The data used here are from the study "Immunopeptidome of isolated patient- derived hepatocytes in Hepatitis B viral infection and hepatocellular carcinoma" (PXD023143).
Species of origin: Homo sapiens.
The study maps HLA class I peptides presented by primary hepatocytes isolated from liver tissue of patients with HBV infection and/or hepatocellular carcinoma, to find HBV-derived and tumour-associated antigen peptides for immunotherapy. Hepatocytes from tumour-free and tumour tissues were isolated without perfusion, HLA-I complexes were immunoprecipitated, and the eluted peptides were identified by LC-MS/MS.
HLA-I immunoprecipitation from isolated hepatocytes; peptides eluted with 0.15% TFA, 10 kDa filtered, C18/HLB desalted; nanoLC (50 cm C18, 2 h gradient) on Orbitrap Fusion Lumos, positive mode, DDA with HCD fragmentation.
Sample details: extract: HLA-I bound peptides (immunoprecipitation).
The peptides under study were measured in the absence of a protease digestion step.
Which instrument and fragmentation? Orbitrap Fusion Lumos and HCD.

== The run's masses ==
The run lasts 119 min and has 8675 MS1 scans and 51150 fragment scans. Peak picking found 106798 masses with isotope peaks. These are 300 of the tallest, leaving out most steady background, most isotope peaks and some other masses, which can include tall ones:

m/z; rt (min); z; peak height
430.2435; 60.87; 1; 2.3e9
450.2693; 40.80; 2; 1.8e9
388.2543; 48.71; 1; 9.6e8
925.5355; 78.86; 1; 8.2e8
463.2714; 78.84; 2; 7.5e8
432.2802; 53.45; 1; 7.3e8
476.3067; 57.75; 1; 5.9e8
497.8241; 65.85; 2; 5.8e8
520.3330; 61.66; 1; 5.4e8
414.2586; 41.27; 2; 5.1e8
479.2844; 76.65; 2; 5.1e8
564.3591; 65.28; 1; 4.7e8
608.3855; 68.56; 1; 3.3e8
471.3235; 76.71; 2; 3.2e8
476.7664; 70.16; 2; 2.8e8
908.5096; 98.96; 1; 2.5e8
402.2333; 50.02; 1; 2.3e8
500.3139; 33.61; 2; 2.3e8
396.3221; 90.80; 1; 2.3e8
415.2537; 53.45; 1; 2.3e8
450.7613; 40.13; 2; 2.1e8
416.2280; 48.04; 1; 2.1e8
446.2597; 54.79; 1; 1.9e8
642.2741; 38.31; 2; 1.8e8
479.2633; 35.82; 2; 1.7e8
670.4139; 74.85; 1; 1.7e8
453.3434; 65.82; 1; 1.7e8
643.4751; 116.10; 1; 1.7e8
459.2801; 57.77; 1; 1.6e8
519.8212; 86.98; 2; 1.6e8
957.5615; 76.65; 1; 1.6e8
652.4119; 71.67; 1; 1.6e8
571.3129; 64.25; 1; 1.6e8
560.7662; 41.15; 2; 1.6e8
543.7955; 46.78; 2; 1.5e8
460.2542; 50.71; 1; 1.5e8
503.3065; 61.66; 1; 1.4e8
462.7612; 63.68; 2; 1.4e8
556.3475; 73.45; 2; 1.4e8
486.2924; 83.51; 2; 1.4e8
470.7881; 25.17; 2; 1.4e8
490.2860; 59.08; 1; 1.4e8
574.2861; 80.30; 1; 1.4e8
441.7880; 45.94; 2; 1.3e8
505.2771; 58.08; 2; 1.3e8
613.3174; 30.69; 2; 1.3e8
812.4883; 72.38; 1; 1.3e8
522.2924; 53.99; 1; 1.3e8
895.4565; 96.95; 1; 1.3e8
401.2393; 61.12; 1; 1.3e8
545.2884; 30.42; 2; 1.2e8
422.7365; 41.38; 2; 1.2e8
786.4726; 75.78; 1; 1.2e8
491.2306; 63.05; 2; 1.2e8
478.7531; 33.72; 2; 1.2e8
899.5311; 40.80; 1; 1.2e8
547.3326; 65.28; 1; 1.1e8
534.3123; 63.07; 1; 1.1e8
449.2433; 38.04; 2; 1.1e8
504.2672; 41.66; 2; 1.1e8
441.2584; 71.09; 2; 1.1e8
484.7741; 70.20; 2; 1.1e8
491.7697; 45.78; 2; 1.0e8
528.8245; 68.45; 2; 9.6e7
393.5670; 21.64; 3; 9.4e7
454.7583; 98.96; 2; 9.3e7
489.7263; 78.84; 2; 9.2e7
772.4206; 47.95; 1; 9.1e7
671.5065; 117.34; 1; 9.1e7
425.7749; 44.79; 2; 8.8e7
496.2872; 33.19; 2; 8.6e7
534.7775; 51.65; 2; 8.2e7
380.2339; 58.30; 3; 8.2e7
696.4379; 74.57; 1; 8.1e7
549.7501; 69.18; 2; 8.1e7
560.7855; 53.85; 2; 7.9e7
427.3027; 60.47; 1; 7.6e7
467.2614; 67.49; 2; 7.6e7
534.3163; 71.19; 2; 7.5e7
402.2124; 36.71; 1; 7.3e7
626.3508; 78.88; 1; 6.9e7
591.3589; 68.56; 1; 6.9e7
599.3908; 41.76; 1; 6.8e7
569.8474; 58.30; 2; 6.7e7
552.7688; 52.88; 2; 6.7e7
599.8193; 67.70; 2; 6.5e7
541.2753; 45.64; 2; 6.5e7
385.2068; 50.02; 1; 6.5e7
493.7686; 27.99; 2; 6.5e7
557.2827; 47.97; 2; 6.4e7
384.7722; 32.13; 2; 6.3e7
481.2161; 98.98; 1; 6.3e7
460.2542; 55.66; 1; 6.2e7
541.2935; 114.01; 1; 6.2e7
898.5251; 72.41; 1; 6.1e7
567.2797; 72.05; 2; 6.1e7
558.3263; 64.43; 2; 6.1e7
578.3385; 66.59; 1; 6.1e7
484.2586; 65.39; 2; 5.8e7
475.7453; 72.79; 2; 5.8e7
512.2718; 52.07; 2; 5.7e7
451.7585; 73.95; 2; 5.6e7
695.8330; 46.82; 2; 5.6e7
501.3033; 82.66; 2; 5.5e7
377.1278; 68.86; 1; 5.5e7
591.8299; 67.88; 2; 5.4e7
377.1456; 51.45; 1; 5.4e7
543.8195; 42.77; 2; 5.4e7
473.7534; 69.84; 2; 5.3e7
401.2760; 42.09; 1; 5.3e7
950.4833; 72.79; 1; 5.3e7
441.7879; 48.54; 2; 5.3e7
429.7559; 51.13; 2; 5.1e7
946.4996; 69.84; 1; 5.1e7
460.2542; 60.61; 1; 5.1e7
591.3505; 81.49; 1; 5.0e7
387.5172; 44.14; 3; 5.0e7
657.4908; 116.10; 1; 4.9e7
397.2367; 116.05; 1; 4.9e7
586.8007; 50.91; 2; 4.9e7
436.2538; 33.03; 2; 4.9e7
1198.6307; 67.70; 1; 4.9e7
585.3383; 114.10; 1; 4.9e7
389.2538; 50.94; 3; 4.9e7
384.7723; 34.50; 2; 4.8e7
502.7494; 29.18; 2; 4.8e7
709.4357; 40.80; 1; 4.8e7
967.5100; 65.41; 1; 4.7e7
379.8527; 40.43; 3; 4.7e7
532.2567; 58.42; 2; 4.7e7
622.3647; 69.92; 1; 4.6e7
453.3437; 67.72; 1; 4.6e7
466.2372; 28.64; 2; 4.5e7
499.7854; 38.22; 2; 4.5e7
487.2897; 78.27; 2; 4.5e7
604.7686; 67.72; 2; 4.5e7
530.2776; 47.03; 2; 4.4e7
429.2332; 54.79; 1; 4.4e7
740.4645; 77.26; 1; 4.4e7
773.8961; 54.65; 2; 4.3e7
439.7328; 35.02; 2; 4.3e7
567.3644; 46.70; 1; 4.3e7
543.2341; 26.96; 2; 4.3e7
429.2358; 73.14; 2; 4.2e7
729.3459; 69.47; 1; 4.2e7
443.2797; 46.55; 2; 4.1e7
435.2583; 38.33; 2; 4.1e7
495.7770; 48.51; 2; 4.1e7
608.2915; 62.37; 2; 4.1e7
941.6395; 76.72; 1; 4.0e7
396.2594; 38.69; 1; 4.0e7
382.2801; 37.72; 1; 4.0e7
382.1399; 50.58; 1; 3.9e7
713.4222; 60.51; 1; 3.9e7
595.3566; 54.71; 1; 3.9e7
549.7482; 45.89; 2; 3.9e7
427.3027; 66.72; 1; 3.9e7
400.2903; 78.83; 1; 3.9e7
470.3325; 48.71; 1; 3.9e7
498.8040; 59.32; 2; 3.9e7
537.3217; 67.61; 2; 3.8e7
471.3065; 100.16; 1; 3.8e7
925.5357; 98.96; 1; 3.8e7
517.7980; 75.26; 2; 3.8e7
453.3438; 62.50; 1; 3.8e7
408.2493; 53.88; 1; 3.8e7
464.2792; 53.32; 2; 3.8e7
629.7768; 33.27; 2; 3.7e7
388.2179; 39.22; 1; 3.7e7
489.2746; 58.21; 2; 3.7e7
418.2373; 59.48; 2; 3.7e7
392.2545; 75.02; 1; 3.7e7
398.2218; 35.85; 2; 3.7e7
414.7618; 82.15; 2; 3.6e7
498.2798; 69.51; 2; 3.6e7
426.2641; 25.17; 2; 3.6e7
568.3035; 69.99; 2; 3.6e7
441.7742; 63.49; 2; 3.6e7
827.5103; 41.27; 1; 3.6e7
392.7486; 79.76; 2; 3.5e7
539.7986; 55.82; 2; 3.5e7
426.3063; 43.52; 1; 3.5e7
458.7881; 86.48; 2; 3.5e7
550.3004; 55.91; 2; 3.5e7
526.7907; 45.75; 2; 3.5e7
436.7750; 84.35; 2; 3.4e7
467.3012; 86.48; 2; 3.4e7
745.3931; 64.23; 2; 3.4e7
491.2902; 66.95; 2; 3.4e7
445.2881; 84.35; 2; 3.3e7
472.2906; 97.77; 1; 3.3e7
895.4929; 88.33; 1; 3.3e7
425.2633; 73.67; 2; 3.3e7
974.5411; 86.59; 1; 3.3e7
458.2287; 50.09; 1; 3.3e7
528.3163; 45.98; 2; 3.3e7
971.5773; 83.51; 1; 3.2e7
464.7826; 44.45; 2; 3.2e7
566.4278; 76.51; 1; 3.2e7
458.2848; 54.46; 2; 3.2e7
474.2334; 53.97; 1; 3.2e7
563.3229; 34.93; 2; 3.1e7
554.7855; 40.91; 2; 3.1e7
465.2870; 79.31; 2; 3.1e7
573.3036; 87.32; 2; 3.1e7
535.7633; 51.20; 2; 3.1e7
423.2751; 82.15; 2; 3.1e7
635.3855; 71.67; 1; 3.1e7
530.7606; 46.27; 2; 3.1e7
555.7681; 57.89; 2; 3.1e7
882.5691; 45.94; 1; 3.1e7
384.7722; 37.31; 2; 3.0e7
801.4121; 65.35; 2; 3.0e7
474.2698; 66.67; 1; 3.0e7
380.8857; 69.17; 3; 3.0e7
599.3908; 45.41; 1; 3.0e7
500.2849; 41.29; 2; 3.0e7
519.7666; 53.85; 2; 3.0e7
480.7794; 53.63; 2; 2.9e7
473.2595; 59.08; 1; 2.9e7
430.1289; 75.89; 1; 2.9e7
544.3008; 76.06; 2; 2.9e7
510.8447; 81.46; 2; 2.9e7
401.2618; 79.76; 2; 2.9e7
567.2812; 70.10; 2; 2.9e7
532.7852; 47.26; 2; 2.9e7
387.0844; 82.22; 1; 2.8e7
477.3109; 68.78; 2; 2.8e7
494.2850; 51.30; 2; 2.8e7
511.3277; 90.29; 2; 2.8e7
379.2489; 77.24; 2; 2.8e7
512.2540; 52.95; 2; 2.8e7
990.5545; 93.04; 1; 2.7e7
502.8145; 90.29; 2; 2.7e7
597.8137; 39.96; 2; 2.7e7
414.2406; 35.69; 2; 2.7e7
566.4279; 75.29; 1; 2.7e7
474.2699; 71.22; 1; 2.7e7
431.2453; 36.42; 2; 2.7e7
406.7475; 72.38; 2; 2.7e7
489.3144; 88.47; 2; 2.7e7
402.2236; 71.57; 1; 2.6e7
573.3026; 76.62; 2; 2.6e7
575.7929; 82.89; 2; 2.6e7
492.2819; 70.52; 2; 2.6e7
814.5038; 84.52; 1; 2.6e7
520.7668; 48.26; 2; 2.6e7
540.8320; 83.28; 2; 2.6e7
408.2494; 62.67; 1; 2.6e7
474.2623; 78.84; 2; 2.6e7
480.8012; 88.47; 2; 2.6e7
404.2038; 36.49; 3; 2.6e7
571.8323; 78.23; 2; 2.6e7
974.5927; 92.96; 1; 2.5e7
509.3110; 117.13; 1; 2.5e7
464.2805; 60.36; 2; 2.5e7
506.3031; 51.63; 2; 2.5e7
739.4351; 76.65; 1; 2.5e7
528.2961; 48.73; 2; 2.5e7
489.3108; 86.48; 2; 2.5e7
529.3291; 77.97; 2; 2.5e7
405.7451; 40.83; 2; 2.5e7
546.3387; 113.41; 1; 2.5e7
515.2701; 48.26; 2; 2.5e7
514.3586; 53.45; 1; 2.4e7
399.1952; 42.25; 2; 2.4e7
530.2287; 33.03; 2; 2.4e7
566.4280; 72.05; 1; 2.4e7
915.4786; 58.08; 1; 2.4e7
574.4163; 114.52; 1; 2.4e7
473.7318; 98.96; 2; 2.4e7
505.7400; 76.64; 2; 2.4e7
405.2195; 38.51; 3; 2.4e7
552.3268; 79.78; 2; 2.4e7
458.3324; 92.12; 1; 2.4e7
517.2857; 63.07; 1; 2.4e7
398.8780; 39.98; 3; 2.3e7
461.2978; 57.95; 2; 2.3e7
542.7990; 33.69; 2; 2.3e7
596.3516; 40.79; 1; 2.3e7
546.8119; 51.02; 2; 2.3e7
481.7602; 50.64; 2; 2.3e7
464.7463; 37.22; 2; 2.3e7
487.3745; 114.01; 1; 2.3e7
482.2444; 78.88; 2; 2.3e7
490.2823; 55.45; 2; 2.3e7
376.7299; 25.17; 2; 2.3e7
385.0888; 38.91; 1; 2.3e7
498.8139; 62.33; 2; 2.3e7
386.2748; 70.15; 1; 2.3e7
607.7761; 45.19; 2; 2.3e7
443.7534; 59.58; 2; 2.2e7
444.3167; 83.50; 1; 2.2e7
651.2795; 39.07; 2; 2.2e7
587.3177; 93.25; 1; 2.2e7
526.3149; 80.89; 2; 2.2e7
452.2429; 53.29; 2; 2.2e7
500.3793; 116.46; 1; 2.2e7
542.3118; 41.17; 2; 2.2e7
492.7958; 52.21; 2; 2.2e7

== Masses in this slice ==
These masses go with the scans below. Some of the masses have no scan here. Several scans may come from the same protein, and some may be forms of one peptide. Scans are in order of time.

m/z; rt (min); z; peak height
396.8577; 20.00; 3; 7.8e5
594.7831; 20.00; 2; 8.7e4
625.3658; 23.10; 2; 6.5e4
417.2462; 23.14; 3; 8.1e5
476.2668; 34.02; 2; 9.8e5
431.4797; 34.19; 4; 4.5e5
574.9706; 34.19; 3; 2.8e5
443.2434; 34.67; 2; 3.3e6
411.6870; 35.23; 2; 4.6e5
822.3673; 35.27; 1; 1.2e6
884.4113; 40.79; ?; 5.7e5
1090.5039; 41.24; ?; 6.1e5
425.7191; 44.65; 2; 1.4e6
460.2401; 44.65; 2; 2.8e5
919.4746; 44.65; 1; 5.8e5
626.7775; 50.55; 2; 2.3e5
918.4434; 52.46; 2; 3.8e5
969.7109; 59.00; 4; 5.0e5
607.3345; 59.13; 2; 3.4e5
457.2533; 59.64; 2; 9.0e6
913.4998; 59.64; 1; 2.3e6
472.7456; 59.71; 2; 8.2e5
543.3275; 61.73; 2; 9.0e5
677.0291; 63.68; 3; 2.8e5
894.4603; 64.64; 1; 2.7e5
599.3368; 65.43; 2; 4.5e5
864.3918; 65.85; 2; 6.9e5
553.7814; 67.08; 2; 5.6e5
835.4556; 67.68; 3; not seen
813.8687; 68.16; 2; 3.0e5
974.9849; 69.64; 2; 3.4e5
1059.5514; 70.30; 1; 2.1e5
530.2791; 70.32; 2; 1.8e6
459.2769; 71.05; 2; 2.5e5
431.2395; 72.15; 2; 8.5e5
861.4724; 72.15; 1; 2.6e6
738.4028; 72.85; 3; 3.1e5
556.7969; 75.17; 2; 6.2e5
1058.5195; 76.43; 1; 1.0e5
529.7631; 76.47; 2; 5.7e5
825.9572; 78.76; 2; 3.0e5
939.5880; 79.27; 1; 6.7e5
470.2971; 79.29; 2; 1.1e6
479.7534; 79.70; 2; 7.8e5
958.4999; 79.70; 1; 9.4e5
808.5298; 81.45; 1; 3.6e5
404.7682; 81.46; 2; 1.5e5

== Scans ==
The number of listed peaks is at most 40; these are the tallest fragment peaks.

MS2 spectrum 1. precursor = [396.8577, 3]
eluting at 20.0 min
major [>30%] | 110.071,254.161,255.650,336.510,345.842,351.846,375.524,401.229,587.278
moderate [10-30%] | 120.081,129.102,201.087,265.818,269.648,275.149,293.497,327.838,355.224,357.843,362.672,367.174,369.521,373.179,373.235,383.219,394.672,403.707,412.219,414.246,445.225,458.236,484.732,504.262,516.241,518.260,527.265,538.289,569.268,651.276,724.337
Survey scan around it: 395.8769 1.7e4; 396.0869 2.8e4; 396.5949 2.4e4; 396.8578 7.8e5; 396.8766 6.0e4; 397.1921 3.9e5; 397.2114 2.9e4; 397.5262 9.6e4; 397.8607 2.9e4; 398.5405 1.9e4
Top candidate: RPFHERM[Oxidation]EA (99%)
Ion assignments: 651.276 is y5 | 394.672 is y6(2+) | 254.161 is b2 | 401.229 is b3 | 538.289 is b4 | 269.648 is b4(2+) | 412.219 is b6(2+) | 201.087 is y2-H2O | 458.236 is y4-CH4SO | 587.278 is y5-CH4SO | 724.337 is y6-CH4SO | 362.672 is y6-CH4SO(2+) | 383.219 is b3-H2O | 403.707 is b6-NH3(2+) | 373.235 is a3 | 375.524 is precursor-CH4SO(3+) | 110.071 is H immonium | 120.081 is F immonium

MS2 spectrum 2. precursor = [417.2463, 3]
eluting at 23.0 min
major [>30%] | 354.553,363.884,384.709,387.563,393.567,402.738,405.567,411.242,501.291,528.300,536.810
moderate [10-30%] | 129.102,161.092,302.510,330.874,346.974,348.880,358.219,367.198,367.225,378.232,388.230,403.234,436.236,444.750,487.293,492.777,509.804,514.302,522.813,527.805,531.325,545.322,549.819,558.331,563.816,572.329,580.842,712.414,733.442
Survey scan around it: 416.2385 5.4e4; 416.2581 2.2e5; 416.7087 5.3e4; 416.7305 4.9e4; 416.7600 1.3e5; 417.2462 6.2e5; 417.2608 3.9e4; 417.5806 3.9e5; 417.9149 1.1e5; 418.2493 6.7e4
Top candidate: QPRRPRNLAAA (90%)
Ion assignments: 161.092 is y2 | 712.414 is y7 | 509.804 is b8(2+) | 545.322 is b9(2+) | 580.842 is b10(2+) | 444.750 is b7-NH3(2+) | 501.291 is b8-NH3(2+) | 536.810 is b9-NH3(2+) | 572.329 is b10-NH3(2+) | 411.242 is precursor-H2O(3+)

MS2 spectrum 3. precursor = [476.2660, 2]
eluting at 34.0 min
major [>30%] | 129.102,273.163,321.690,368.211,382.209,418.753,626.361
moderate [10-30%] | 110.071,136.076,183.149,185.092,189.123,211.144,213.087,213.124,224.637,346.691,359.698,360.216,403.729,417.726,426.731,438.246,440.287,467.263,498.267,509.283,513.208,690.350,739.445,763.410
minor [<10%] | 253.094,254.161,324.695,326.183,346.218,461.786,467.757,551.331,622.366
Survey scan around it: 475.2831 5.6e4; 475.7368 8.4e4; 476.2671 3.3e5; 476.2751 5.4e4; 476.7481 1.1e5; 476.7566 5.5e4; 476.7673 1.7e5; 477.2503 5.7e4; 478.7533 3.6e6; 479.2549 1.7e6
Top candidate: DPLKATHAV (99%)
Ion assignments: 189.123 is y2 | 326.183 is y3 | 498.267 is y5 | 739.445 is y7 | 418.753 is y8(2+) | 213.087 is b2 | 763.410 is b7 | 382.209 is b7(2+) | 417.726 is b8(2+) | 185.092 is a2 | 467.263 is precursor-H2O(2+) | 467.757 is precursor-NH3(2+) | 183.149 is internal-PL-CO | 211.144 is internal-PL | 438.246 is internal-KATH | 110.071 is H immonium

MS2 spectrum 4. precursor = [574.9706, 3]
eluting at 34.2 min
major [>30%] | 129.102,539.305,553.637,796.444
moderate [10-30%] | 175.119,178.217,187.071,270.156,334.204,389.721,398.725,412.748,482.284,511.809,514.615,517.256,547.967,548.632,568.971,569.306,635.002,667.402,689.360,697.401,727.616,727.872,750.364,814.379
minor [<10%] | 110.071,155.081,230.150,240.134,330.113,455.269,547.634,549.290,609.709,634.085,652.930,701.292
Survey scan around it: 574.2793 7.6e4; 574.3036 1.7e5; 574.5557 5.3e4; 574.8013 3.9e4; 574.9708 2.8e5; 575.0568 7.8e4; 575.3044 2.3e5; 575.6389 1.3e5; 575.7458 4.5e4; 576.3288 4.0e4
Top candidate: [Gln->pyro-Glu]-QAM[Oxidation]NKELIEKGHGIR (99%)
Ion assignments: 175.119 is y1 | 482.284 is y4 | 539.305 is y5 | 270.156 is y5(2+) | 667.402 is y6 | 334.204 is y6(2+) | 796.444 is y7 | 398.725 is y7(2+) | 455.269 is y8(2+) | 511.809 is y9(2+) | 697.401 is y12(2+) | 330.113 is b3 | 701.292 is b6 | 814.379 is b7 | 389.721 is y7-H2O(2+) | 155.081 is a2 | 553.637 is precursor-CH4SO(3+) | 568.971 is precursor-H2O(3+) | 110.071 is H immonium | 569.306 is precursor-H2O(3+) 13C

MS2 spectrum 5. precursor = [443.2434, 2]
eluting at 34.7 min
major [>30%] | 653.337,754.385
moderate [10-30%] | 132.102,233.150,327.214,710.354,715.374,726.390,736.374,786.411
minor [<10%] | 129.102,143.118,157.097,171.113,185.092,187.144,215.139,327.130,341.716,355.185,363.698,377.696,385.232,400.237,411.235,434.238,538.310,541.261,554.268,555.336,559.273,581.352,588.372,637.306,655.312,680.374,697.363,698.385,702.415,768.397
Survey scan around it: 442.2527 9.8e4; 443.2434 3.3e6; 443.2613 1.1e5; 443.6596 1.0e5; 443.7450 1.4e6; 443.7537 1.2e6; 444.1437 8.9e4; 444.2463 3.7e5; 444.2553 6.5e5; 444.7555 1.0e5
Top candidate: VARPGGDTI (99%)
Ion assignments: 132.102 is y1 | 233.150 is y2 | 559.273 is y6 | 715.374 is y7 | 786.411 is y8 | 171.113 is b2 | 327.214 is b3 | 538.310 is b6 | 653.337 is b7 | 754.385 is b8 | 377.696 is b8(2+) | 215.139 is y2-H2O | 541.261 is y6-H2O | 697.363 is y7-H2O | 768.397 is y8-H2O | 736.374 is b8-H2O | 143.118 is a2 | 726.390 is a8 | 434.238 is precursor-H2O(2+) | 327.130 is internal-PGGD

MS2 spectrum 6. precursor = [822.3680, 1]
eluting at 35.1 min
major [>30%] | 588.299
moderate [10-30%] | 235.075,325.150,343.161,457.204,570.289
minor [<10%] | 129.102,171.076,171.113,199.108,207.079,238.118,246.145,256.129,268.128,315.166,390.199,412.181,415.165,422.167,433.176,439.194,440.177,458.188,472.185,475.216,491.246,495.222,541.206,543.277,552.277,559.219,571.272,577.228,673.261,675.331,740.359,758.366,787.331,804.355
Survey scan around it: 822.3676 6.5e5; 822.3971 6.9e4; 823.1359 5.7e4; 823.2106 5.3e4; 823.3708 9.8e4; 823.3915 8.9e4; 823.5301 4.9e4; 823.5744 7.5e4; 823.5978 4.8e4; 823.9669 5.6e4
Top candidate: M[Oxidation]SPTGSNL (99%)
Ion assignments: 246.145 is y2 | 390.199 is y4 | 491.246 is y5 | 588.299 is y6 | 675.331 is y7 | 235.075 is b2 | 433.176 is b4 | 577.228 is b6 | 315.166 is y3-H2O | 570.289 is y6-H2O | 571.272 is y6-NH3 | 171.076 is b2-CH4SO | 268.128 is b3-CH4SO | 415.165 is b4-H2O | 472.185 is b5-H2O | 559.219 is b6-H2O | 673.261 is b7-H2O | 207.079 is a2 | 758.366 is precursor-CH4SO | 804.355 is precursor-H2O | 171.113 is internal-PT-CO | 199.108 is internal-PT | 238.118 is internal-PTG-H2O | 256.129 is internal-PTG | 343.161 is internal-SPTG | 457.204 is internal-PTGSN

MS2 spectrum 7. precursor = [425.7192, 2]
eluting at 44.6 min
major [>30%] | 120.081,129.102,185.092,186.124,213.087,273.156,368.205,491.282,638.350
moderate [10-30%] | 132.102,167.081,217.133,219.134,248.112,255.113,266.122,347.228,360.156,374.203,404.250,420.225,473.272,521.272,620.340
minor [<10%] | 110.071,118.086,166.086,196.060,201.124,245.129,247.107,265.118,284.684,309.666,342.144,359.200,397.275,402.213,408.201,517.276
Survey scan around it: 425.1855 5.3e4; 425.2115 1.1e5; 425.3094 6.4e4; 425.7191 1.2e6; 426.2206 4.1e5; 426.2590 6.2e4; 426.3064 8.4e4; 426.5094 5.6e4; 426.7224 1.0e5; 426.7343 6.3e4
Top candidate: DPFSGKTV (99%)
Ion assignments: 118.086 is y1 | 219.134 is y2 | 347.228 is y3 | 404.250 is y4 | 491.282 is y5 | 638.350 is y6 | 368.205 is y7(2+) | 213.087 is b2 | 360.156 is b3 | 201.124 is y2-H2O | 473.272 is y5-H2O | 620.340 is y6-H2O | 359.200 is y7-H2O(2+) | 342.144 is b3-H2O | 185.092 is a2 | 186.124 is internal-GK | 217.133 is internal-PF-CO | 245.129 is internal-PF | 273.156 is internal-SGK | 374.203 is internal-SGKT | 420.225 is internal-FSGK | 517.276 is internal-PFSGK | 120.081 is F immonium

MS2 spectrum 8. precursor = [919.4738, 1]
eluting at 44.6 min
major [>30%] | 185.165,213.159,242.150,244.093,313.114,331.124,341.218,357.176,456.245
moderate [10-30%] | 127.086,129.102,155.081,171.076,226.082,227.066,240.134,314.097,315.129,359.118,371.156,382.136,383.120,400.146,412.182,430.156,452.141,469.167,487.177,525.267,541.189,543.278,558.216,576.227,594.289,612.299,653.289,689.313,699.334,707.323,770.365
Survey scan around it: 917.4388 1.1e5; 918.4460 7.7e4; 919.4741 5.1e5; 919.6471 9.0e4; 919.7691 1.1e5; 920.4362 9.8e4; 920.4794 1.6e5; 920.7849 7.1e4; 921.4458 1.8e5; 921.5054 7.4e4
Top candidate: VIQDSSSAL (99%)
Ion assignments: 707.323 is y7 | 213.159 is b2 | 341.218 is b3 | 456.245 is b4 | 543.278 is b5 | 689.313 is y7-H2O | 525.267 is b5-H2O | 612.299 is b6-H2O | 699.334 is b7-H2O | 770.365 is b8-H2O | 185.165 is a2 | 313.114 is internal-QDS-H2O | 331.124 is internal-QDS | 357.176 is internal-IQD

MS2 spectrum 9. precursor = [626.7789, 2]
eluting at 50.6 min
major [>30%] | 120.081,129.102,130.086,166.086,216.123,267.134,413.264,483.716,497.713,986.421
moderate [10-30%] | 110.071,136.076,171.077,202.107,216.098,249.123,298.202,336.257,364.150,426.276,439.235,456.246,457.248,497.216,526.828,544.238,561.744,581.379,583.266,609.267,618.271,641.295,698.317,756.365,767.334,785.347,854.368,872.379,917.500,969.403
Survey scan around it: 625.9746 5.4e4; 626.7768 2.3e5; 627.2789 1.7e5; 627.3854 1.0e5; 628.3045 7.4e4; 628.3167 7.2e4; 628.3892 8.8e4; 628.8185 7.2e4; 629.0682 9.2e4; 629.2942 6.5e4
Top candidate: KYFSDGSSNTF (99%)
Ion assignments: 166.086 is y1 | 267.134 is y2 | 439.235 is b3 | 641.295 is b5 | 698.317 is b6 | 785.347 is b7 | 872.379 is b8 | 986.421 is b9 | 544.238 is b10(2+) | 249.123 is y2-H2O | 364.150 is y3-NH3 | 767.334 is b7-H2O | 854.368 is b8-H2O | 969.403 is b9-NH3 | 120.081 is F immonium | 136.076 is Y immonium

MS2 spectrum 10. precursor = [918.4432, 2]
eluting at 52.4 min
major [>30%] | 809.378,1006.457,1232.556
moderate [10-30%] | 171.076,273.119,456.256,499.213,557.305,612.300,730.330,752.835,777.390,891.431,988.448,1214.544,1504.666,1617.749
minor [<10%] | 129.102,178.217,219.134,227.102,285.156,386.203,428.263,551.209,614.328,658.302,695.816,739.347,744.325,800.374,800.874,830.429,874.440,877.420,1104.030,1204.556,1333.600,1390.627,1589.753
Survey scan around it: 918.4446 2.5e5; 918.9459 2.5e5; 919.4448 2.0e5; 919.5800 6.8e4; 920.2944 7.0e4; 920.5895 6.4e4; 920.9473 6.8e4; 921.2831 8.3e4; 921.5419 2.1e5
Top candidate: ERAVTGYNDPETGNIIS (99%)
Ion assignments: 219.134 is y2 | 830.429 is y8 | 456.256 is b4 | 557.305 is b5 | 614.328 is b6 | 777.390 is b7 | 891.431 is b8 | 1006.457 is b9 | 1232.556 is b11 | 1333.600 is b12 | 1390.627 is b13 | 695.816 is b13(2+) | 1504.666 is b14 | 752.835 is b14(2+) | 1617.749 is b15 | 809.378 is b15(2+) | 1204.556 is y11-H2O | 988.448 is b9-H2O | 1214.544 is b11-H2O | 658.302 is b12-H2O(2+) | 744.325 is b14-NH3(2+) | 800.374 is b15-H2O(2+) | 428.263 is a4 | 1589.753 is a15 | 227.102 is internal-PE | 273.119 is internal-TGN | 285.156 is internal-GNI | 386.203 is internal-TGNI | 499.213 is internal-PETGN | 612.300 is internal-PETGNI | 800.874 is b15-H2O(2+) 13C

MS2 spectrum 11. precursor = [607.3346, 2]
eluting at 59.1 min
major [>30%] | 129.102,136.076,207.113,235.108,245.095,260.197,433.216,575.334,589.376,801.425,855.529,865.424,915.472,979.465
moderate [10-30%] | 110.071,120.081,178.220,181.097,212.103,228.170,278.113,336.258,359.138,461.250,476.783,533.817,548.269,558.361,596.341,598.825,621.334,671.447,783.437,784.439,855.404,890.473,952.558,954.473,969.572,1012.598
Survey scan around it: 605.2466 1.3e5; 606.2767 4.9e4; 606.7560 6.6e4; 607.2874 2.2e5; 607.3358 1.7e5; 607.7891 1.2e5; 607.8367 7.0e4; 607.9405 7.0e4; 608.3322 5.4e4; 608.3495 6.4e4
Top candidate: M[Oxidation]PNPSLAQVKI (99%)
Ion assignments: 260.197 is y2 | 558.361 is y5 | 671.447 is y6 | 855.529 is y8 | 969.572 is y9 | 533.817 is y10(2+) | 245.095 is b2 | 359.138 is b3 | 855.404 is b8 | 954.473 is b9 | 181.097 is b2-CH4SO | 890.473 is b9-CH4SO | 575.334 is precursor-CH4SO(2+) | 598.825 is precursor-NH3(2+) | 596.341 is internal-PSLAQV

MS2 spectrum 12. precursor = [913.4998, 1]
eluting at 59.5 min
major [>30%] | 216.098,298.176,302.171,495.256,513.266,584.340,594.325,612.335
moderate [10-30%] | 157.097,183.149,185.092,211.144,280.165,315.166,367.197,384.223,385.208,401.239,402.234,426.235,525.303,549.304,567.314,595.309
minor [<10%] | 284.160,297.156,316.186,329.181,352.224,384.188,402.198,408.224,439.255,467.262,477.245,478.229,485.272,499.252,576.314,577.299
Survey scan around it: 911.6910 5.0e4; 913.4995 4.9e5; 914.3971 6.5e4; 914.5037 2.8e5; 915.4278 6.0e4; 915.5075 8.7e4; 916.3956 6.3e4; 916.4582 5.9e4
Top candidate: SPISQVPSV (99%)
Ion assignments: 302.171 is y3 | 401.239 is y4 | 185.092 is b2 | 298.176 is b3 | 385.208 is b4 | 513.266 is b5 | 612.335 is b6 | 284.160 is y3-H2O | 367.197 is b4-H2O | 495.256 is b5-H2O | 594.325 is b6-H2O | 595.309 is b6-NH3 | 157.097 is a2 | 485.272 is a5 | 584.340 is a6 | 183.149 is internal-PI-CO | 211.144 is internal-PI | 216.098 is internal-SQ | 297.156 is internal-SQV-H2O | 315.166 is internal-SQV | 329.181 is internal-ISQ | 426.235 is internal-PISQ | 525.303 is internal-PISQV

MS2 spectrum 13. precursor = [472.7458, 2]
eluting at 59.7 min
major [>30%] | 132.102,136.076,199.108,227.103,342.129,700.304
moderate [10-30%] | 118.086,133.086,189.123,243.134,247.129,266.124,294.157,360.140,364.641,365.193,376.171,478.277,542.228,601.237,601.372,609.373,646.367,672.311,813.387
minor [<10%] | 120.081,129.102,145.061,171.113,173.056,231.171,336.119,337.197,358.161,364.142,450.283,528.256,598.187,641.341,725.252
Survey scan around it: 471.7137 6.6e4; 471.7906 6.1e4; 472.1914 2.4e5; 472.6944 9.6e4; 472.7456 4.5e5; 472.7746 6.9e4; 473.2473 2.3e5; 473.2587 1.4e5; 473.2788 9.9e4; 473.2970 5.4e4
Top candidate: DGYAGHVII (99%)
Ion assignments: 132.102 is y1 | 609.373 is y6 | 173.056 is b2 | 336.119 is b3 | 601.237 is b6 | 700.304 is b7 | 813.387 is b8 | 145.061 is a2 | 672.311 is a7 | 266.124 is internal-AGH | 294.157 is internal-GHV | 365.193 is internal-AGHV | 136.076 is Y immonium

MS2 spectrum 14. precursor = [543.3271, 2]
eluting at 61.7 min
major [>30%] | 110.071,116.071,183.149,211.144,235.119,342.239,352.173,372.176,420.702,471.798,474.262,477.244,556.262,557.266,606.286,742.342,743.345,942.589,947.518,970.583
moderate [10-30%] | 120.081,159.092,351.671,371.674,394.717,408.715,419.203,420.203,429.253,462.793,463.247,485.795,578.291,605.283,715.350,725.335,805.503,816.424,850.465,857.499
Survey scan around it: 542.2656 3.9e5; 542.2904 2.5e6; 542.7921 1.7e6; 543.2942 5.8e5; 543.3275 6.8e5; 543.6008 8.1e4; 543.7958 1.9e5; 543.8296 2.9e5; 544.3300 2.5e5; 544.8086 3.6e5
Top candidate: RPKQLFSLP (45%); else something unlisted (55%)
Ion assignments: 116.071 is y1 | 857.499 is b7 | 429.253 is b7(2+) | 970.583 is b8 | 485.795 is b8(2+) | 211.144 is y2-H2O | 942.589 is a8 | 120.081 is F immonium
Further peaks fit a co-eluting peptide: HPPSHWPLI/2 at m/z 542.29, with 235.119 is b2 | 342.239 is y3 | 419.203 is b4 | 556.262 is b5 | 742.342 is b6

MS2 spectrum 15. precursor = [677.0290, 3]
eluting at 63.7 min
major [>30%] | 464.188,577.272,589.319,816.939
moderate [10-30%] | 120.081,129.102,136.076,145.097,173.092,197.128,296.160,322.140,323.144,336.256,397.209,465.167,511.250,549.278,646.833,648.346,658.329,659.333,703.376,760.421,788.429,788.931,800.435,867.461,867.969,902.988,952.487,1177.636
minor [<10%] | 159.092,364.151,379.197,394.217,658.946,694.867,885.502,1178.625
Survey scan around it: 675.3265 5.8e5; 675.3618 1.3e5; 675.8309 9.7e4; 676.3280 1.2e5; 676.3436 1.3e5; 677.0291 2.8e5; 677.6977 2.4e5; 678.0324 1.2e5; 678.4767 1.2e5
Top candidate: [Gln->pyro-Glu]-QIATGGIIDPKESHRLPVD (99%)
Ion assignments: 952.487 is y8 | 1177.636 is y10 | 589.319 is y10(2+) | 646.833 is y11(2+) | 703.376 is y12(2+) | 788.429 is y14(2+) | 816.939 is y15(2+) | 867.461 is y16(2+) | 902.988 is y17(2+) | 296.160 is b3 | 397.209 is b4 | 511.250 is b6 | 694.867 is y12-NH3(2+) | 379.197 is b4-H2O | 197.128 is a2 | 145.097 is internal-AT-CO | 173.092 is internal-AT | 788.931 is y14(2+) 13C | 867.969 is y16(2+) 13C

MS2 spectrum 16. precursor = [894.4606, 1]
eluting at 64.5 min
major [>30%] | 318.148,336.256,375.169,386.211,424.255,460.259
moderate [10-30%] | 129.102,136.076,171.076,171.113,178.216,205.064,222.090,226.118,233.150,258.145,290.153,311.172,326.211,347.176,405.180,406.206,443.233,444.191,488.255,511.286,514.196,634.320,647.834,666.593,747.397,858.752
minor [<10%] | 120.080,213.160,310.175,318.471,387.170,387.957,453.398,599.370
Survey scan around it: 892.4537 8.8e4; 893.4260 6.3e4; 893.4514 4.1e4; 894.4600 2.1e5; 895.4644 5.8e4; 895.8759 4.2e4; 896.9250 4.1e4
Top candidate: GLM[Oxidation]GISSTL (99%)
Ion assignments: 233.150 is y2 | 171.113 is b2 | 318.148 is b3 | 375.169 is b4 | 488.255 is b5 | 311.172 is b4-CH4SO | 424.255 is b5-CH4SO | 511.286 is b6-CH4SO | 290.153 is a3 | 347.176 is a4 | 460.259 is a5 | 258.145 is internal-GIS | 405.180 is internal-M[Oxidation]GIS

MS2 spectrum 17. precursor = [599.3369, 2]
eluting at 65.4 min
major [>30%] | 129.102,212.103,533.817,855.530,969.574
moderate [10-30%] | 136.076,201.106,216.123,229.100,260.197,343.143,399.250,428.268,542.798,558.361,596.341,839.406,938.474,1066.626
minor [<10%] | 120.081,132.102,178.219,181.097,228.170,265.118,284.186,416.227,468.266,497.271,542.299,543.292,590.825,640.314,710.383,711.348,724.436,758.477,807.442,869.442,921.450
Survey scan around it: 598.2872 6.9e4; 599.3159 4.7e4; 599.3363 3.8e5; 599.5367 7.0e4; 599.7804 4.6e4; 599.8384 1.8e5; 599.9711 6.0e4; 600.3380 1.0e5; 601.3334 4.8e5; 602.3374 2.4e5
Compared with scan 11, the neutral mass is about 16.00 Da lighter. The peaks in common include scan 11's y2, y5, y8, y9 and y10(2+). Moved by the same mass: that scan's b2 to 229.100, b3 to 343.143, b8 to 839.406, b9 to 938.474.
Top candidate: MPNPSLAQVKI (99%)
Ion assignments: 132.102 is y1 | 260.197 is y2 | 558.361 is y5 | 758.477 is y7 | 855.530 is y8 | 428.268 is y8(2+) | 969.574 is y9 | 1066.626 is y10 | 533.817 is y10(2+) | 229.100 is b2 | 343.143 is b3 | 640.314 is b6 | 711.348 is b7 | 839.406 is b8 | 938.474 is b9 | 921.450 is b9-NH3 | 201.106 is a2 | 590.825 is precursor-NH3(2+) | 212.103 is internal-PN | 228.170 is internal-VK | 497.271 is internal-PSLAQ | 596.341 is internal-PSLAQV

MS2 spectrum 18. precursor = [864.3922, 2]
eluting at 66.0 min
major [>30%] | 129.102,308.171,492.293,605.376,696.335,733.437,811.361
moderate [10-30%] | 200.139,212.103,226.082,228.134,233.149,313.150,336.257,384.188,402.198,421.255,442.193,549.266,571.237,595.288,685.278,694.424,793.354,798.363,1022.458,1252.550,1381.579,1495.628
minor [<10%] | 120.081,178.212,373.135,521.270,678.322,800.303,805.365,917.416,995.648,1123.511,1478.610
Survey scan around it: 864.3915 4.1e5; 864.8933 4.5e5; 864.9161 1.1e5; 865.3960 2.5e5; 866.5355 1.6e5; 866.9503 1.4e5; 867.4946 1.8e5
Top candidate: DTKGFFDPNTEENLT (99%)
Ion assignments: 233.149 is y2 | 917.416 is y8 | 402.198 is b4 | 549.266 is b5 | 696.335 is b6 | 811.361 is b7 | 1022.458 is b9 | 1123.511 is b10 | 1252.550 is b11 | 1381.579 is b12 | 1495.628 is b13 | 798.363 is y14-NH3(2+) | 384.188 is b4-H2O | 678.322 is b6-H2O | 793.354 is b7-H2O | 1478.610 is b13-NH3 | 521.270 is a5 | 200.139 is internal-NL-CO | 212.103 is internal-PN | 228.134 is internal-NL | 313.150 is internal-PNT | 373.135 is internal-EEN | 442.193 is internal-PNTE | 571.237 is internal-PNTEE | 685.278 is internal-PNTEEN | 120.081 is F immonium

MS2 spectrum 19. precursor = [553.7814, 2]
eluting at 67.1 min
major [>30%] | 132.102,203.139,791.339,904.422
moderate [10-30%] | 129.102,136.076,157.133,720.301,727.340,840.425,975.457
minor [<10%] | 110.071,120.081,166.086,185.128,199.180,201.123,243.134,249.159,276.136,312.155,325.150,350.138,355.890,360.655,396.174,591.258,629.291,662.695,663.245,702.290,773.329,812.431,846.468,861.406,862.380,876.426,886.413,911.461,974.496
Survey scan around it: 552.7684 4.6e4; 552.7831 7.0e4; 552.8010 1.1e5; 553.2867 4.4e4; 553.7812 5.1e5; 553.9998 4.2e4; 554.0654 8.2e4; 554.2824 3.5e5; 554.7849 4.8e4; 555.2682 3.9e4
Top candidate: KM[Oxidation]WEEAIAL (99%)
Ion assignments: 132.102 is y1 | 203.139 is y2 | 276.136 is b2 | 591.258 is b4 | 720.301 is b5 | 360.655 is b5(2+) | 791.339 is b6 | 396.174 is b6(2+) | 904.422 is b7 | 975.457 is b8 | 185.128 is y2-H2O | 702.290 is b5-H2O | 727.340 is b6-CH4SO | 773.329 is b6-H2O | 840.425 is b7-CH4SO | 886.413 is b7-H2O | 911.461 is b8-CH4SO | 876.426 is a7

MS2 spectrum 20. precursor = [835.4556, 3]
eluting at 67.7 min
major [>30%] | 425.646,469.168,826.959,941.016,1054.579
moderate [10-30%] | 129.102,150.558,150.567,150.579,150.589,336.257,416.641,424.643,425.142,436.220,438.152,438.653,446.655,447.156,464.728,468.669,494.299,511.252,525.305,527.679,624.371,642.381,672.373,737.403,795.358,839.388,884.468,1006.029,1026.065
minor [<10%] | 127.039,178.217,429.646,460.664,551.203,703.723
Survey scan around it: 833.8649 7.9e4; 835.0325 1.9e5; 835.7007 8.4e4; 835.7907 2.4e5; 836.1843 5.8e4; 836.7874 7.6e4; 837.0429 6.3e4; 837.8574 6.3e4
Relative to scan 15, this peptide measures about 475.28 Da heavier. Shared peaks include scan 15's b6. Moved by the same mass, divided by the ion's charge: that scan's y10(2+) to 826.959 (y14(2+) here), y11(2+) to 884.468 (y15(2+) here), y12(2+) to 941.016 (y16(2+) here), y14(2+) to 1026.065 (y18(2+) here), y15(2+) to 1054.579 (y19(2+) here).
Top candidate: [Gln->pyro-Glu]-QIATGGIIDPKESHRLPVDIAYK (90%)
Ion assignments: 494.299 is y4 | 826.959 is y14(2+) | 884.468 is y15(2+) | 941.016 is y16(2+) | 1026.065 is y18(2+) | 1054.579 is y19(2+) | 511.252 is b6 | 1006.029 is b19(2+) | 129.102 is y1-H2O | 436.220 is b5-H2O

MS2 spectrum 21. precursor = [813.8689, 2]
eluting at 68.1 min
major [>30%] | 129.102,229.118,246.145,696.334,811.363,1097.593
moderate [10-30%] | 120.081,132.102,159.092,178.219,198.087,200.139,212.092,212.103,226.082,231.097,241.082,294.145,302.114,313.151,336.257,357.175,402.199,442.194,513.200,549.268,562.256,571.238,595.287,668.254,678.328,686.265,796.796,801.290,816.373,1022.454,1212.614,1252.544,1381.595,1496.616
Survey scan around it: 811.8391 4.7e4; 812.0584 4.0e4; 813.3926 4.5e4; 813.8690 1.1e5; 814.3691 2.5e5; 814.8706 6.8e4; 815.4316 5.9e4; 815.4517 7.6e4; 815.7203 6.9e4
Against scan 18, the neutral mass is about 101.05 Da lighter. The peaks in common include scan 18's b4, b5, b6, b7, b9, b11 and b12. Moved by the same mass: scan 18's y2 to 132.102 (y1 here), y8 to 816.373 (y7 here).
Top candidate: DTKGFFDPNTEENL (99%)
Ion assignments: 132.102 is y1 | 246.145 is y2 | 816.373 is y7 | 402.199 is b4 | 549.268 is b5 | 696.334 is b6 | 811.363 is b7 | 1022.454 is b9 | 562.256 is b10(2+) | 1252.544 is b11 | 1381.595 is b12 | 229.118 is y2-NH3 | 357.175 is y3-H2O | 678.328 is b6-H2O | 212.103 is internal-PN | 231.097 is internal-TE | 313.151 is internal-PNT | 442.194 is internal-PNTE | 571.238 is internal-PNTEE | 120.081 is F immonium

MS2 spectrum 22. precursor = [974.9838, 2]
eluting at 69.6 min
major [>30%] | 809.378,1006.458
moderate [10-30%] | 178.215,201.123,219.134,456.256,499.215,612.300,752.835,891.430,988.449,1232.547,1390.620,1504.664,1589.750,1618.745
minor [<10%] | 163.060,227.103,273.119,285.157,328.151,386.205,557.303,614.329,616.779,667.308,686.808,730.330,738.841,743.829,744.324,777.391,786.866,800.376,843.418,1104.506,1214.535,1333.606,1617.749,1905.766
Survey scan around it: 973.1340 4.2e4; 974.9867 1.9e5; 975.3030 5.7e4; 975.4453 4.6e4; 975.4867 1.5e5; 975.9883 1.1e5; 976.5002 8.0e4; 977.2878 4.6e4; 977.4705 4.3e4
Against scan 10, the neutral mass is about 113.08 Da heavier. Shared peaks include that scan's b9, b11, b12, b13, b14, b14(2+), b15 and b15(2+).
Top candidate: ERAVTGYNDPETGNIISL (99%)
Ion assignments: 219.134 is y2 | 456.256 is b4 | 557.303 is b5 | 614.329 is b6 | 777.391 is b7 | 891.430 is b8 | 1006.458 is b9 | 1232.547 is b11 | 616.779 is b11(2+) | 1333.606 is b12 | 667.308 is b12(2+) | 1390.620 is b13 | 1504.664 is b14 | 752.835 is b14(2+) | 1617.749 is b15 | 809.378 is b15(2+) | 201.123 is y2-H2O | 988.449 is b9-H2O | 1214.535 is b11-H2O | 686.808 is b13-H2O(2+) | 743.829 is b14-H2O(2+) | 744.324 is b14-NH3(2+) | 800.376 is b15-H2O(2+) | 1589.750 is a15 | 227.103 is internal-PE | 273.119 is internal-TGN | 285.157 is internal-GNI | 328.151 is internal-PET | 386.205 is internal-TGNI | 499.215 is internal-PETGN | 612.300 is internal-PETGNI | 1618.745 is b15 13C

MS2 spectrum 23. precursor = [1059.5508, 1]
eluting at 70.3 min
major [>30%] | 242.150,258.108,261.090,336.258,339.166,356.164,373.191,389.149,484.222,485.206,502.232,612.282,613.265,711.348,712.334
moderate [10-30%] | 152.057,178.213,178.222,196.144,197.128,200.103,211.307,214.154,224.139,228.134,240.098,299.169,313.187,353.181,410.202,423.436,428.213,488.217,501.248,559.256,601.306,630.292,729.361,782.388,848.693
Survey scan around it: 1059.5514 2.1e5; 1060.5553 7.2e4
Top candidate: QLMEQVAQL (98%)
Ion assignments: 242.150 is b2 | 373.191 is b3 | 502.232 is b4 | 630.292 is b5 | 729.361 is b6 | 313.187 is y3-H2O | 484.222 is b4-H2O | 485.206 is b4-NH3 | 612.282 is b5-H2O | 613.265 is b5-NH3 | 711.348 is b6-H2O | 712.334 is b6-NH3 | 782.388 is b7-H2O | 214.154 is a2 | 299.169 is internal-QVA | 389.149 is internal-MEQ | 428.213 is internal-EQVA | 488.217 is internal-MEQV

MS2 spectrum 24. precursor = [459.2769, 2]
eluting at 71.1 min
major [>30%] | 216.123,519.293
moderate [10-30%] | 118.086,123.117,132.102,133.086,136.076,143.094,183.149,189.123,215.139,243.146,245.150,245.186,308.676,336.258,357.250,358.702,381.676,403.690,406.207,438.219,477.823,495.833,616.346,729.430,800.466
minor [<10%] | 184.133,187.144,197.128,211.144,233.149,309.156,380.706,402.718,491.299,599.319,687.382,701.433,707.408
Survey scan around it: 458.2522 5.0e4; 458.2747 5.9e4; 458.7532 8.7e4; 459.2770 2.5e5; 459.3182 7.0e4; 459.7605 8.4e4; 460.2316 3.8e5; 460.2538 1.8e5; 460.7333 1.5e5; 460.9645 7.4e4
Top candidate: IPPPNPLAV (90%); else PLPGPGPALV (10%)
Another sequence also explains some of the peaks.
Ion assignments (first sequence): 118.086 is y1 | 189.123 is y2 | 707.408 is y7 | 211.144 is b2 | 519.293 is b5 | 616.346 is b6 | 729.430 is b7 | 800.466 is b8 | 599.319 is b6-NH3 | 183.149 is a2 | 491.299 is a5 | 701.433 is a7 | 309.156 is internal-PPN | 406.207 is internal-PPPN

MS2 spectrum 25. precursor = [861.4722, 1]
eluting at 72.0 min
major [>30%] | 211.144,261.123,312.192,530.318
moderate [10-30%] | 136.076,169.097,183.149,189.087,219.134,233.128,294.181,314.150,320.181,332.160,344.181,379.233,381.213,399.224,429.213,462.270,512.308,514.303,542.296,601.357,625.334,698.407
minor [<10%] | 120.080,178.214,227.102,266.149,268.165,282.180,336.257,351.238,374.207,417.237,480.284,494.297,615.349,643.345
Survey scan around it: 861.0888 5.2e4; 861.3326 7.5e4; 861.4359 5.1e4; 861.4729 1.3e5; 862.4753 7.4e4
Top candidate: YPAPLTSI (99%)
Ion assignments: 219.134 is y2 | 320.181 is y3 | 530.318 is y5 | 601.357 is y6 | 698.407 is y7 | 261.123 is b2 | 332.160 is b3 | 429.213 is b4 | 542.296 is b5 | 643.345 is b6 | 512.308 is y5-H2O | 625.334 is b6-H2O | 233.128 is a2 | 514.303 is a5 | 615.349 is a6 | 169.097 is internal-PA | 183.149 is internal-PL-CO | 189.087 is internal-TS | 211.144 is internal-PL | 266.149 is internal-PAP | 282.180 is internal-APL | 294.181 is internal-PLT-H2O | 312.192 is internal-PLT | 379.233 is internal-PAPL | 399.224 is internal-PLTS | 480.284 is internal-PAPLT | 136.076 is Y immonium

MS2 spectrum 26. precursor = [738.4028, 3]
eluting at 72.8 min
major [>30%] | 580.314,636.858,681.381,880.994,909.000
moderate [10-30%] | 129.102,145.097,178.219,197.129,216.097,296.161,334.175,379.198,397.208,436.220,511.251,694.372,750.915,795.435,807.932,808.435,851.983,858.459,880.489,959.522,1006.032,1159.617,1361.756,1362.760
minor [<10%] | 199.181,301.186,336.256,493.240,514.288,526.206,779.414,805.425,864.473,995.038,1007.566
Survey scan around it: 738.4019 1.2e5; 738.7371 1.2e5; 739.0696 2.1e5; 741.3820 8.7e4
Relative to scan 15, the neutral mass is about 184.12 Da heavier. The peaks in common include that scan's b3, b4 and b6. Moved by the same mass, divided by the ion's charge: that scan's y10 to 1361.756 (y12 here), y10(2+) to 681.381 (y12(2+) here), y12(2+) to 795.435 (y14(2+) here), y14(2+) to 880.489 (y16(2+) here), y15(2+) to 909.000 (y17(2+) here).
Top candidate: [Gln->pyro-Glu]-QIATGGIIDPKESHRLPVDIA (99%)
Ion assignments: 514.288 is y5 | 1007.566 is y9 | 1361.756 is y12 | 681.381 is y12(2+) | 795.435 is y14(2+) | 851.983 is y15(2+) | 880.489 is y16(2+) | 909.000 is y17(2+) | 959.522 is y18(2+) | 995.038 is y19(2+) | 296.161 is b3 | 397.208 is b4 | 511.251 is b6 | 1006.032 is b19(2+) | 379.198 is b4-H2O | 436.220 is b5-H2O | 493.240 is b6-H2O | 197.129 is a2 | 216.097 is internal-TGG | 880.994 is y16(2+) 13C | 1362.760 is y12 13C

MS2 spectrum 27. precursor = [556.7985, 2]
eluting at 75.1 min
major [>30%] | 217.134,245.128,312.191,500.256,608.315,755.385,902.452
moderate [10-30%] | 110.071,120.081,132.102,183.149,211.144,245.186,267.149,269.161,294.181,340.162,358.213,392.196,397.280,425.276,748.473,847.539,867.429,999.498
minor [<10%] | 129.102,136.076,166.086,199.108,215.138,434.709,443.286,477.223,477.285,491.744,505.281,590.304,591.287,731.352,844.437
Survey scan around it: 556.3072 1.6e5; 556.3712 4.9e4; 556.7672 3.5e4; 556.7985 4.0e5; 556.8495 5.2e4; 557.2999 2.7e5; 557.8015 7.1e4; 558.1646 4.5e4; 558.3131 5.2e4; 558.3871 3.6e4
Top candidate: LPFFPNQHI (99%)
Ion assignments: 132.102 is y1 | 269.161 is y2 | 608.315 is y5 | 755.385 is y6 | 902.452 is y7 | 999.498 is y8 | 500.256 is y8(2+) | 211.144 is b2 | 358.213 is b3 | 505.281 is b4 | 844.437 is b7 | 591.287 is y5-NH3 | 491.744 is y8-NH3(2+) | 183.149 is a2 | 477.285 is a4 | 217.134 is internal-PF-CO | 245.128 is internal-PF | 340.162 is internal-PNQ | 392.196 is internal-PFF | 477.223 is internal-PNQH | 731.352 is internal-PFFPNQ | 110.071 is H immonium | 120.081 is F immonium

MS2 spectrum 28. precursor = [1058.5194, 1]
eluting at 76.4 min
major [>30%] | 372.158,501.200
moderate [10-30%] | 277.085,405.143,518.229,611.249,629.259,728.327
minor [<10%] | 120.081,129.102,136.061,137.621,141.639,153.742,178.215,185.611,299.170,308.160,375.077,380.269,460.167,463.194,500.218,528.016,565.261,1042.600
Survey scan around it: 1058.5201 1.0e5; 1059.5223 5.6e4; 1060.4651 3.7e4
Compared with scan 23, this peptide measures about 1.03 Da lighter. Moved by the same mass: scan 23's b3 to 372.158, b4 to 501.200, b5 to 629.259, b6 to 728.327.
Top candidate: [Gln->pyro-Glu]-QLM[Oxidation]EQVAQL (99%)
Ion assignments: 372.158 is b3 | 501.200 is b4 | 629.259 is b5 | 728.327 is b6 | 308.160 is b3-CH4SO | 565.261 is b5-CH4SO | 611.249 is b5-H2O | 277.085 is internal-M[Oxidation]E | 299.170 is internal-QVA | 405.143 is internal-M[Oxidation]EQ | 518.229 is internal-LM[Oxidation]EQ

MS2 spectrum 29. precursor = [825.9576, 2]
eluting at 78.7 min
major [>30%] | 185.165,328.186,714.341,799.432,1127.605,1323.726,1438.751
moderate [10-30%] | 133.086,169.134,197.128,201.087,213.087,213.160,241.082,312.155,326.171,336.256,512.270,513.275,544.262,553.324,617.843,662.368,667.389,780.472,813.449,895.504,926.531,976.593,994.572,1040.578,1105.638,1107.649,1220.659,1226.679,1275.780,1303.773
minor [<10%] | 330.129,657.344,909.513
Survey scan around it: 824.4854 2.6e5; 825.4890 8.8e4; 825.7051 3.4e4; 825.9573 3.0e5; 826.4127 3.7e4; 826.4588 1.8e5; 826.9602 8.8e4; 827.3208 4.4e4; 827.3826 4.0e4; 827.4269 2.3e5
Top candidate: IVDPVSNLRLPVEEA (99%)
Ion assignments: 544.262 is y5 | 657.344 is y6 | 813.449 is y7 | 926.531 is y8 | 1040.578 is y9 | 1127.605 is y10 | 1226.679 is y11 | 1323.726 is y12 | 662.368 is y12(2+) | 1438.751 is y13 | 213.160 is b2 | 328.186 is b3 | 994.572 is b9 | 1107.649 is b10 | 1303.773 is b12 | 201.087 is y2-H2O | 330.129 is y3-H2O | 185.165 is a2 | 1275.780 is a12 | 169.134 is internal-PV-CO | 197.128 is internal-PV | 213.087 is internal-DP | 312.155 is internal-VDP | 326.171 is internal-PVE | 667.389 is internal-PVSNLR

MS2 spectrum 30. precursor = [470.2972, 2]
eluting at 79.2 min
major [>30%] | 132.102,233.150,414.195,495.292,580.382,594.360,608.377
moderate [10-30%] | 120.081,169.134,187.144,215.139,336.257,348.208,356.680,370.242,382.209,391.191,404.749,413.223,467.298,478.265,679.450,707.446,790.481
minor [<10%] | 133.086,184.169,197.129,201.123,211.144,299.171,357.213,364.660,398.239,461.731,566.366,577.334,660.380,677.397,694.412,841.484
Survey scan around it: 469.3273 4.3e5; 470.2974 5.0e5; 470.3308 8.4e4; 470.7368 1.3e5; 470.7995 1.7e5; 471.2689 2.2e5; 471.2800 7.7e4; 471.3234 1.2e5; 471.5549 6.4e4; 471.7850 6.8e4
Top candidate: IPVGQIVTI (95%)
Ion assignments: 132.102 is y1 | 233.150 is y2 | 211.144 is b2 | 495.292 is b5 | 608.377 is b6 | 707.446 is b7 | 215.139 is y2-H2O | 478.265 is b5-NH3 | 790.481 is b8-H2O | 467.298 is a5 | 580.382 is a6 | 679.450 is a7 | 169.134 is internal-PV-CO | 197.129 is internal-PV | 201.123 is internal-VT | 299.171 is internal-GQI | 382.209 is internal-PVGQ | 398.239 is internal-VGQI | 594.360 is internal-PVGQIV

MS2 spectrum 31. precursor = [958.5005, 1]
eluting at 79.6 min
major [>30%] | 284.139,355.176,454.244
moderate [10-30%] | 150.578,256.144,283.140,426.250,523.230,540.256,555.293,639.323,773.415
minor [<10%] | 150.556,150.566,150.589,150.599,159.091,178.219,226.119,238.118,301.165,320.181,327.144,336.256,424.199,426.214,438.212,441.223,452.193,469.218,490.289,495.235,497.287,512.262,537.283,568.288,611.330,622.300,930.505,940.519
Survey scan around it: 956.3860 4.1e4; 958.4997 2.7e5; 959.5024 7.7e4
Top candidate: NAPWAVTSL (99%)
Ion assignments: 320.181 is y3 | 490.289 is y5 | 773.415 is y7 | 283.140 is b3 | 469.218 is b4 | 540.256 is b5 | 639.323 is b6 | 452.193 is b4-NH3 | 523.230 is b5-NH3 | 622.300 is b6-NH3 | 441.223 is a4 | 512.262 is a5 | 611.330 is a6 | 355.176 is internal-APW | 426.214 is internal-APWA | 454.244 is internal-PWAV | 555.293 is internal-PWAVT | 159.091 is W immonium

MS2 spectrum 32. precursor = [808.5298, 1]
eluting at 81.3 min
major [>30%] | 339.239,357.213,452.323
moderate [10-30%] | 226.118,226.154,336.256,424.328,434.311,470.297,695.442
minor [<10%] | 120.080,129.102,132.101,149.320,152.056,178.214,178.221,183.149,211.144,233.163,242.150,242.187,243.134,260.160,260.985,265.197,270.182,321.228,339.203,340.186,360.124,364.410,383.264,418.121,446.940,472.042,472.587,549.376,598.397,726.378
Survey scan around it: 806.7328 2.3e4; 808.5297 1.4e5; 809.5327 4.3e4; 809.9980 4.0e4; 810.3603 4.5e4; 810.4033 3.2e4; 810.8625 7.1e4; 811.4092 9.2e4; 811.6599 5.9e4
Top candidate: IPKLPQL (85%); else something unlisted (15%)
Ion assignments: 132.101 is y1 | 260.160 is y2 | 357.213 is y3 | 470.297 is y4 | 598.397 is y5 | 695.442 is y6 | 211.144 is b2 | 339.239 is b3 | 452.323 is b4 | 549.376 is b5 | 242.150 is y2-H2O | 339.203 is y3-H2O | 434.311 is b4-H2O | 183.149 is a2 | 424.328 is a4 | 226.118 is internal-PQ | 226.154 is internal-PK | 242.187 is internal-KL

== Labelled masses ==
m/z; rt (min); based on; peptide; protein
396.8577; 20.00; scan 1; RPFHERM[Oxidation]EA; DOCK1
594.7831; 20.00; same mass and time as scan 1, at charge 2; RPFHERM[Oxidation]EA; DOCK1
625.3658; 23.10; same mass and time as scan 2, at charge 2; QPRRPRNLAAA; SLC25A3
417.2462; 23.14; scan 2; QPRRPRNLAAA; SLC25A3
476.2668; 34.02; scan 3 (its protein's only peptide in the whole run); DPLKATHAV; CERT1 (rests on one peptide)
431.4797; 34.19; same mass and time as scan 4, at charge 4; [Gln->pyro-Glu]-QAM[Oxidation]NKELIEKGHGIR; DSP
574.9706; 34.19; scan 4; [Gln->pyro-Glu]-QAM[Oxidation]NKELIEKGHGIR; DSP
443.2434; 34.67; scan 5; VARPGGDTI; HINT1
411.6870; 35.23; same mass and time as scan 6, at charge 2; M[Oxidation]SPTGSNL; ZFYVE16
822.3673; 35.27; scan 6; M[Oxidation]SPTGSNL; ZFYVE16
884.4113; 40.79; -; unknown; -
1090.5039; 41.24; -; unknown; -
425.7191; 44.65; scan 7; DPFSGKTV; DSP
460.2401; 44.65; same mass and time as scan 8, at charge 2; VIQDSSSAL; ZFYVE16
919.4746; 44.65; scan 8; VIQDSSSAL; ZFYVE16
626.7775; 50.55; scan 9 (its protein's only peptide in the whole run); KYFSDGSSNTF; BTBD3 (rests on one peptide)
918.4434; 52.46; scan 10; ERAVTGYNDPETGNIIS; DSP
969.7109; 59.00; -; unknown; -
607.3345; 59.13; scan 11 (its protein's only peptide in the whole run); M[Oxidation]PNPSLAQVKI; HAUS1 (rests on one peptide)
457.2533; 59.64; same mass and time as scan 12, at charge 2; SPISQVPSV; ZFYVE16
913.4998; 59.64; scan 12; SPISQVPSV; ZFYVE16
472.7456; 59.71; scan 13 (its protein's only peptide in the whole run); DGYAGHVII; PDZD8 (rests on one peptide)
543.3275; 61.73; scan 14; RPKQLFSLP (only a guess); ZFYVE16, if the peptide is right
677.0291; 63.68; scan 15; [Gln->pyro-Glu]-QIATGGIIDPKESHRLPVD; DSP
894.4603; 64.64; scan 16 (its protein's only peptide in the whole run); GLM[Oxidation]GISSTL; NFKBIE (rests on one peptide)
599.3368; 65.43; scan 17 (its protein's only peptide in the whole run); MPNPSLAQVKI; HAUS1 (rests on one peptide)
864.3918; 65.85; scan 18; DTKGFFDPNTEENLT; DSP (or a close relative)
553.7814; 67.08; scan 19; KM[Oxidation]WEEAIAL; DOCK1
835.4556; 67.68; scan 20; [Gln->pyro-Glu]-QIATGGIIDPKESHRLPVDIAYK; DSP
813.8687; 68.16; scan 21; DTKGFFDPNTEENL; DSP (or a close relative)
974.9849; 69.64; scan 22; ERAVTGYNDPETGNIISL; DSP
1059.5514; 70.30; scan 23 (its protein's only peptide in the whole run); QLMEQVAQL; DCTN1 (rests on one peptide)
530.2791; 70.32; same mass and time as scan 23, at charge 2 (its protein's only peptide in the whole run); QLMEQVAQL; DCTN1 (rests on one peptide)
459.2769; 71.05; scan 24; IPPPNPLAV; DSP
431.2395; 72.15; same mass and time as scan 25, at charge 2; YPAPLTSI; ZFYVE16
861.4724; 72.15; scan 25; YPAPLTSI; ZFYVE16
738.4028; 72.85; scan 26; [Gln->pyro-Glu]-QIATGGIIDPKESHRLPVDIA; DSP
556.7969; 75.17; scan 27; LPFFPNQHI; RAVER2
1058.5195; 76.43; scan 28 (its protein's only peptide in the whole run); [Gln->pyro-Glu]-QLM[Oxidation]EQVAQL; DCTN1 (rests on one peptide)
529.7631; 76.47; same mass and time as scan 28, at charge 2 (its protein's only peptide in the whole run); [Gln->pyro-Glu]-QLM[Oxidation]EQVAQL; DCTN1 (rests on one peptide)
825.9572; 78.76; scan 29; IVDPVSNLRLPVEEA; DSP
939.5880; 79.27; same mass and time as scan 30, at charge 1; IPVGQIVTI; LTN1
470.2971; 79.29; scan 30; IPVGQIVTI; LTN1
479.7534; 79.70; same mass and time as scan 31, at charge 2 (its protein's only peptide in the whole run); NAPWAVTSL; BCHE (rests on one peptide)
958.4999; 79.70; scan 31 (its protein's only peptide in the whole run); NAPWAVTSL; BCHE (rests on one peptide)
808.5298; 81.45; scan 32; IPKLPQL; -
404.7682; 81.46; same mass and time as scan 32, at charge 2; IPKLPQL; -

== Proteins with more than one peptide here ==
- Scans 1 and 19: 2 peptides of Dedicator of cytokinesis protein 1 (DOCK1, Q14185). These scans cover residues 1288-1296 and 1591-1599 of its 1865 residues.
- Scans 4, 7, 10, 15, 18, 20, 21, 22, 24, 26 and 29: 11 peptides of Desmoplakin (DSP, P15924). These scans cover residues 512-520, 2098-2105, 2301-2315, 2333-2350, 2352-2366, 2371-2393 and 2411-2425 of its 2871 residues. 2 of the peptides could also come from a close relative.
- Scans 6, 8, 12 and 25: 4 peptides of Zinc finger FYVE domain-containing protein 16 (ZFYVE16, Q7Z3T8). These scans cover residues 356-364, 814-821, 939-947 and 1204-1211 of its 1539 residues. Scan 14 may belong here too.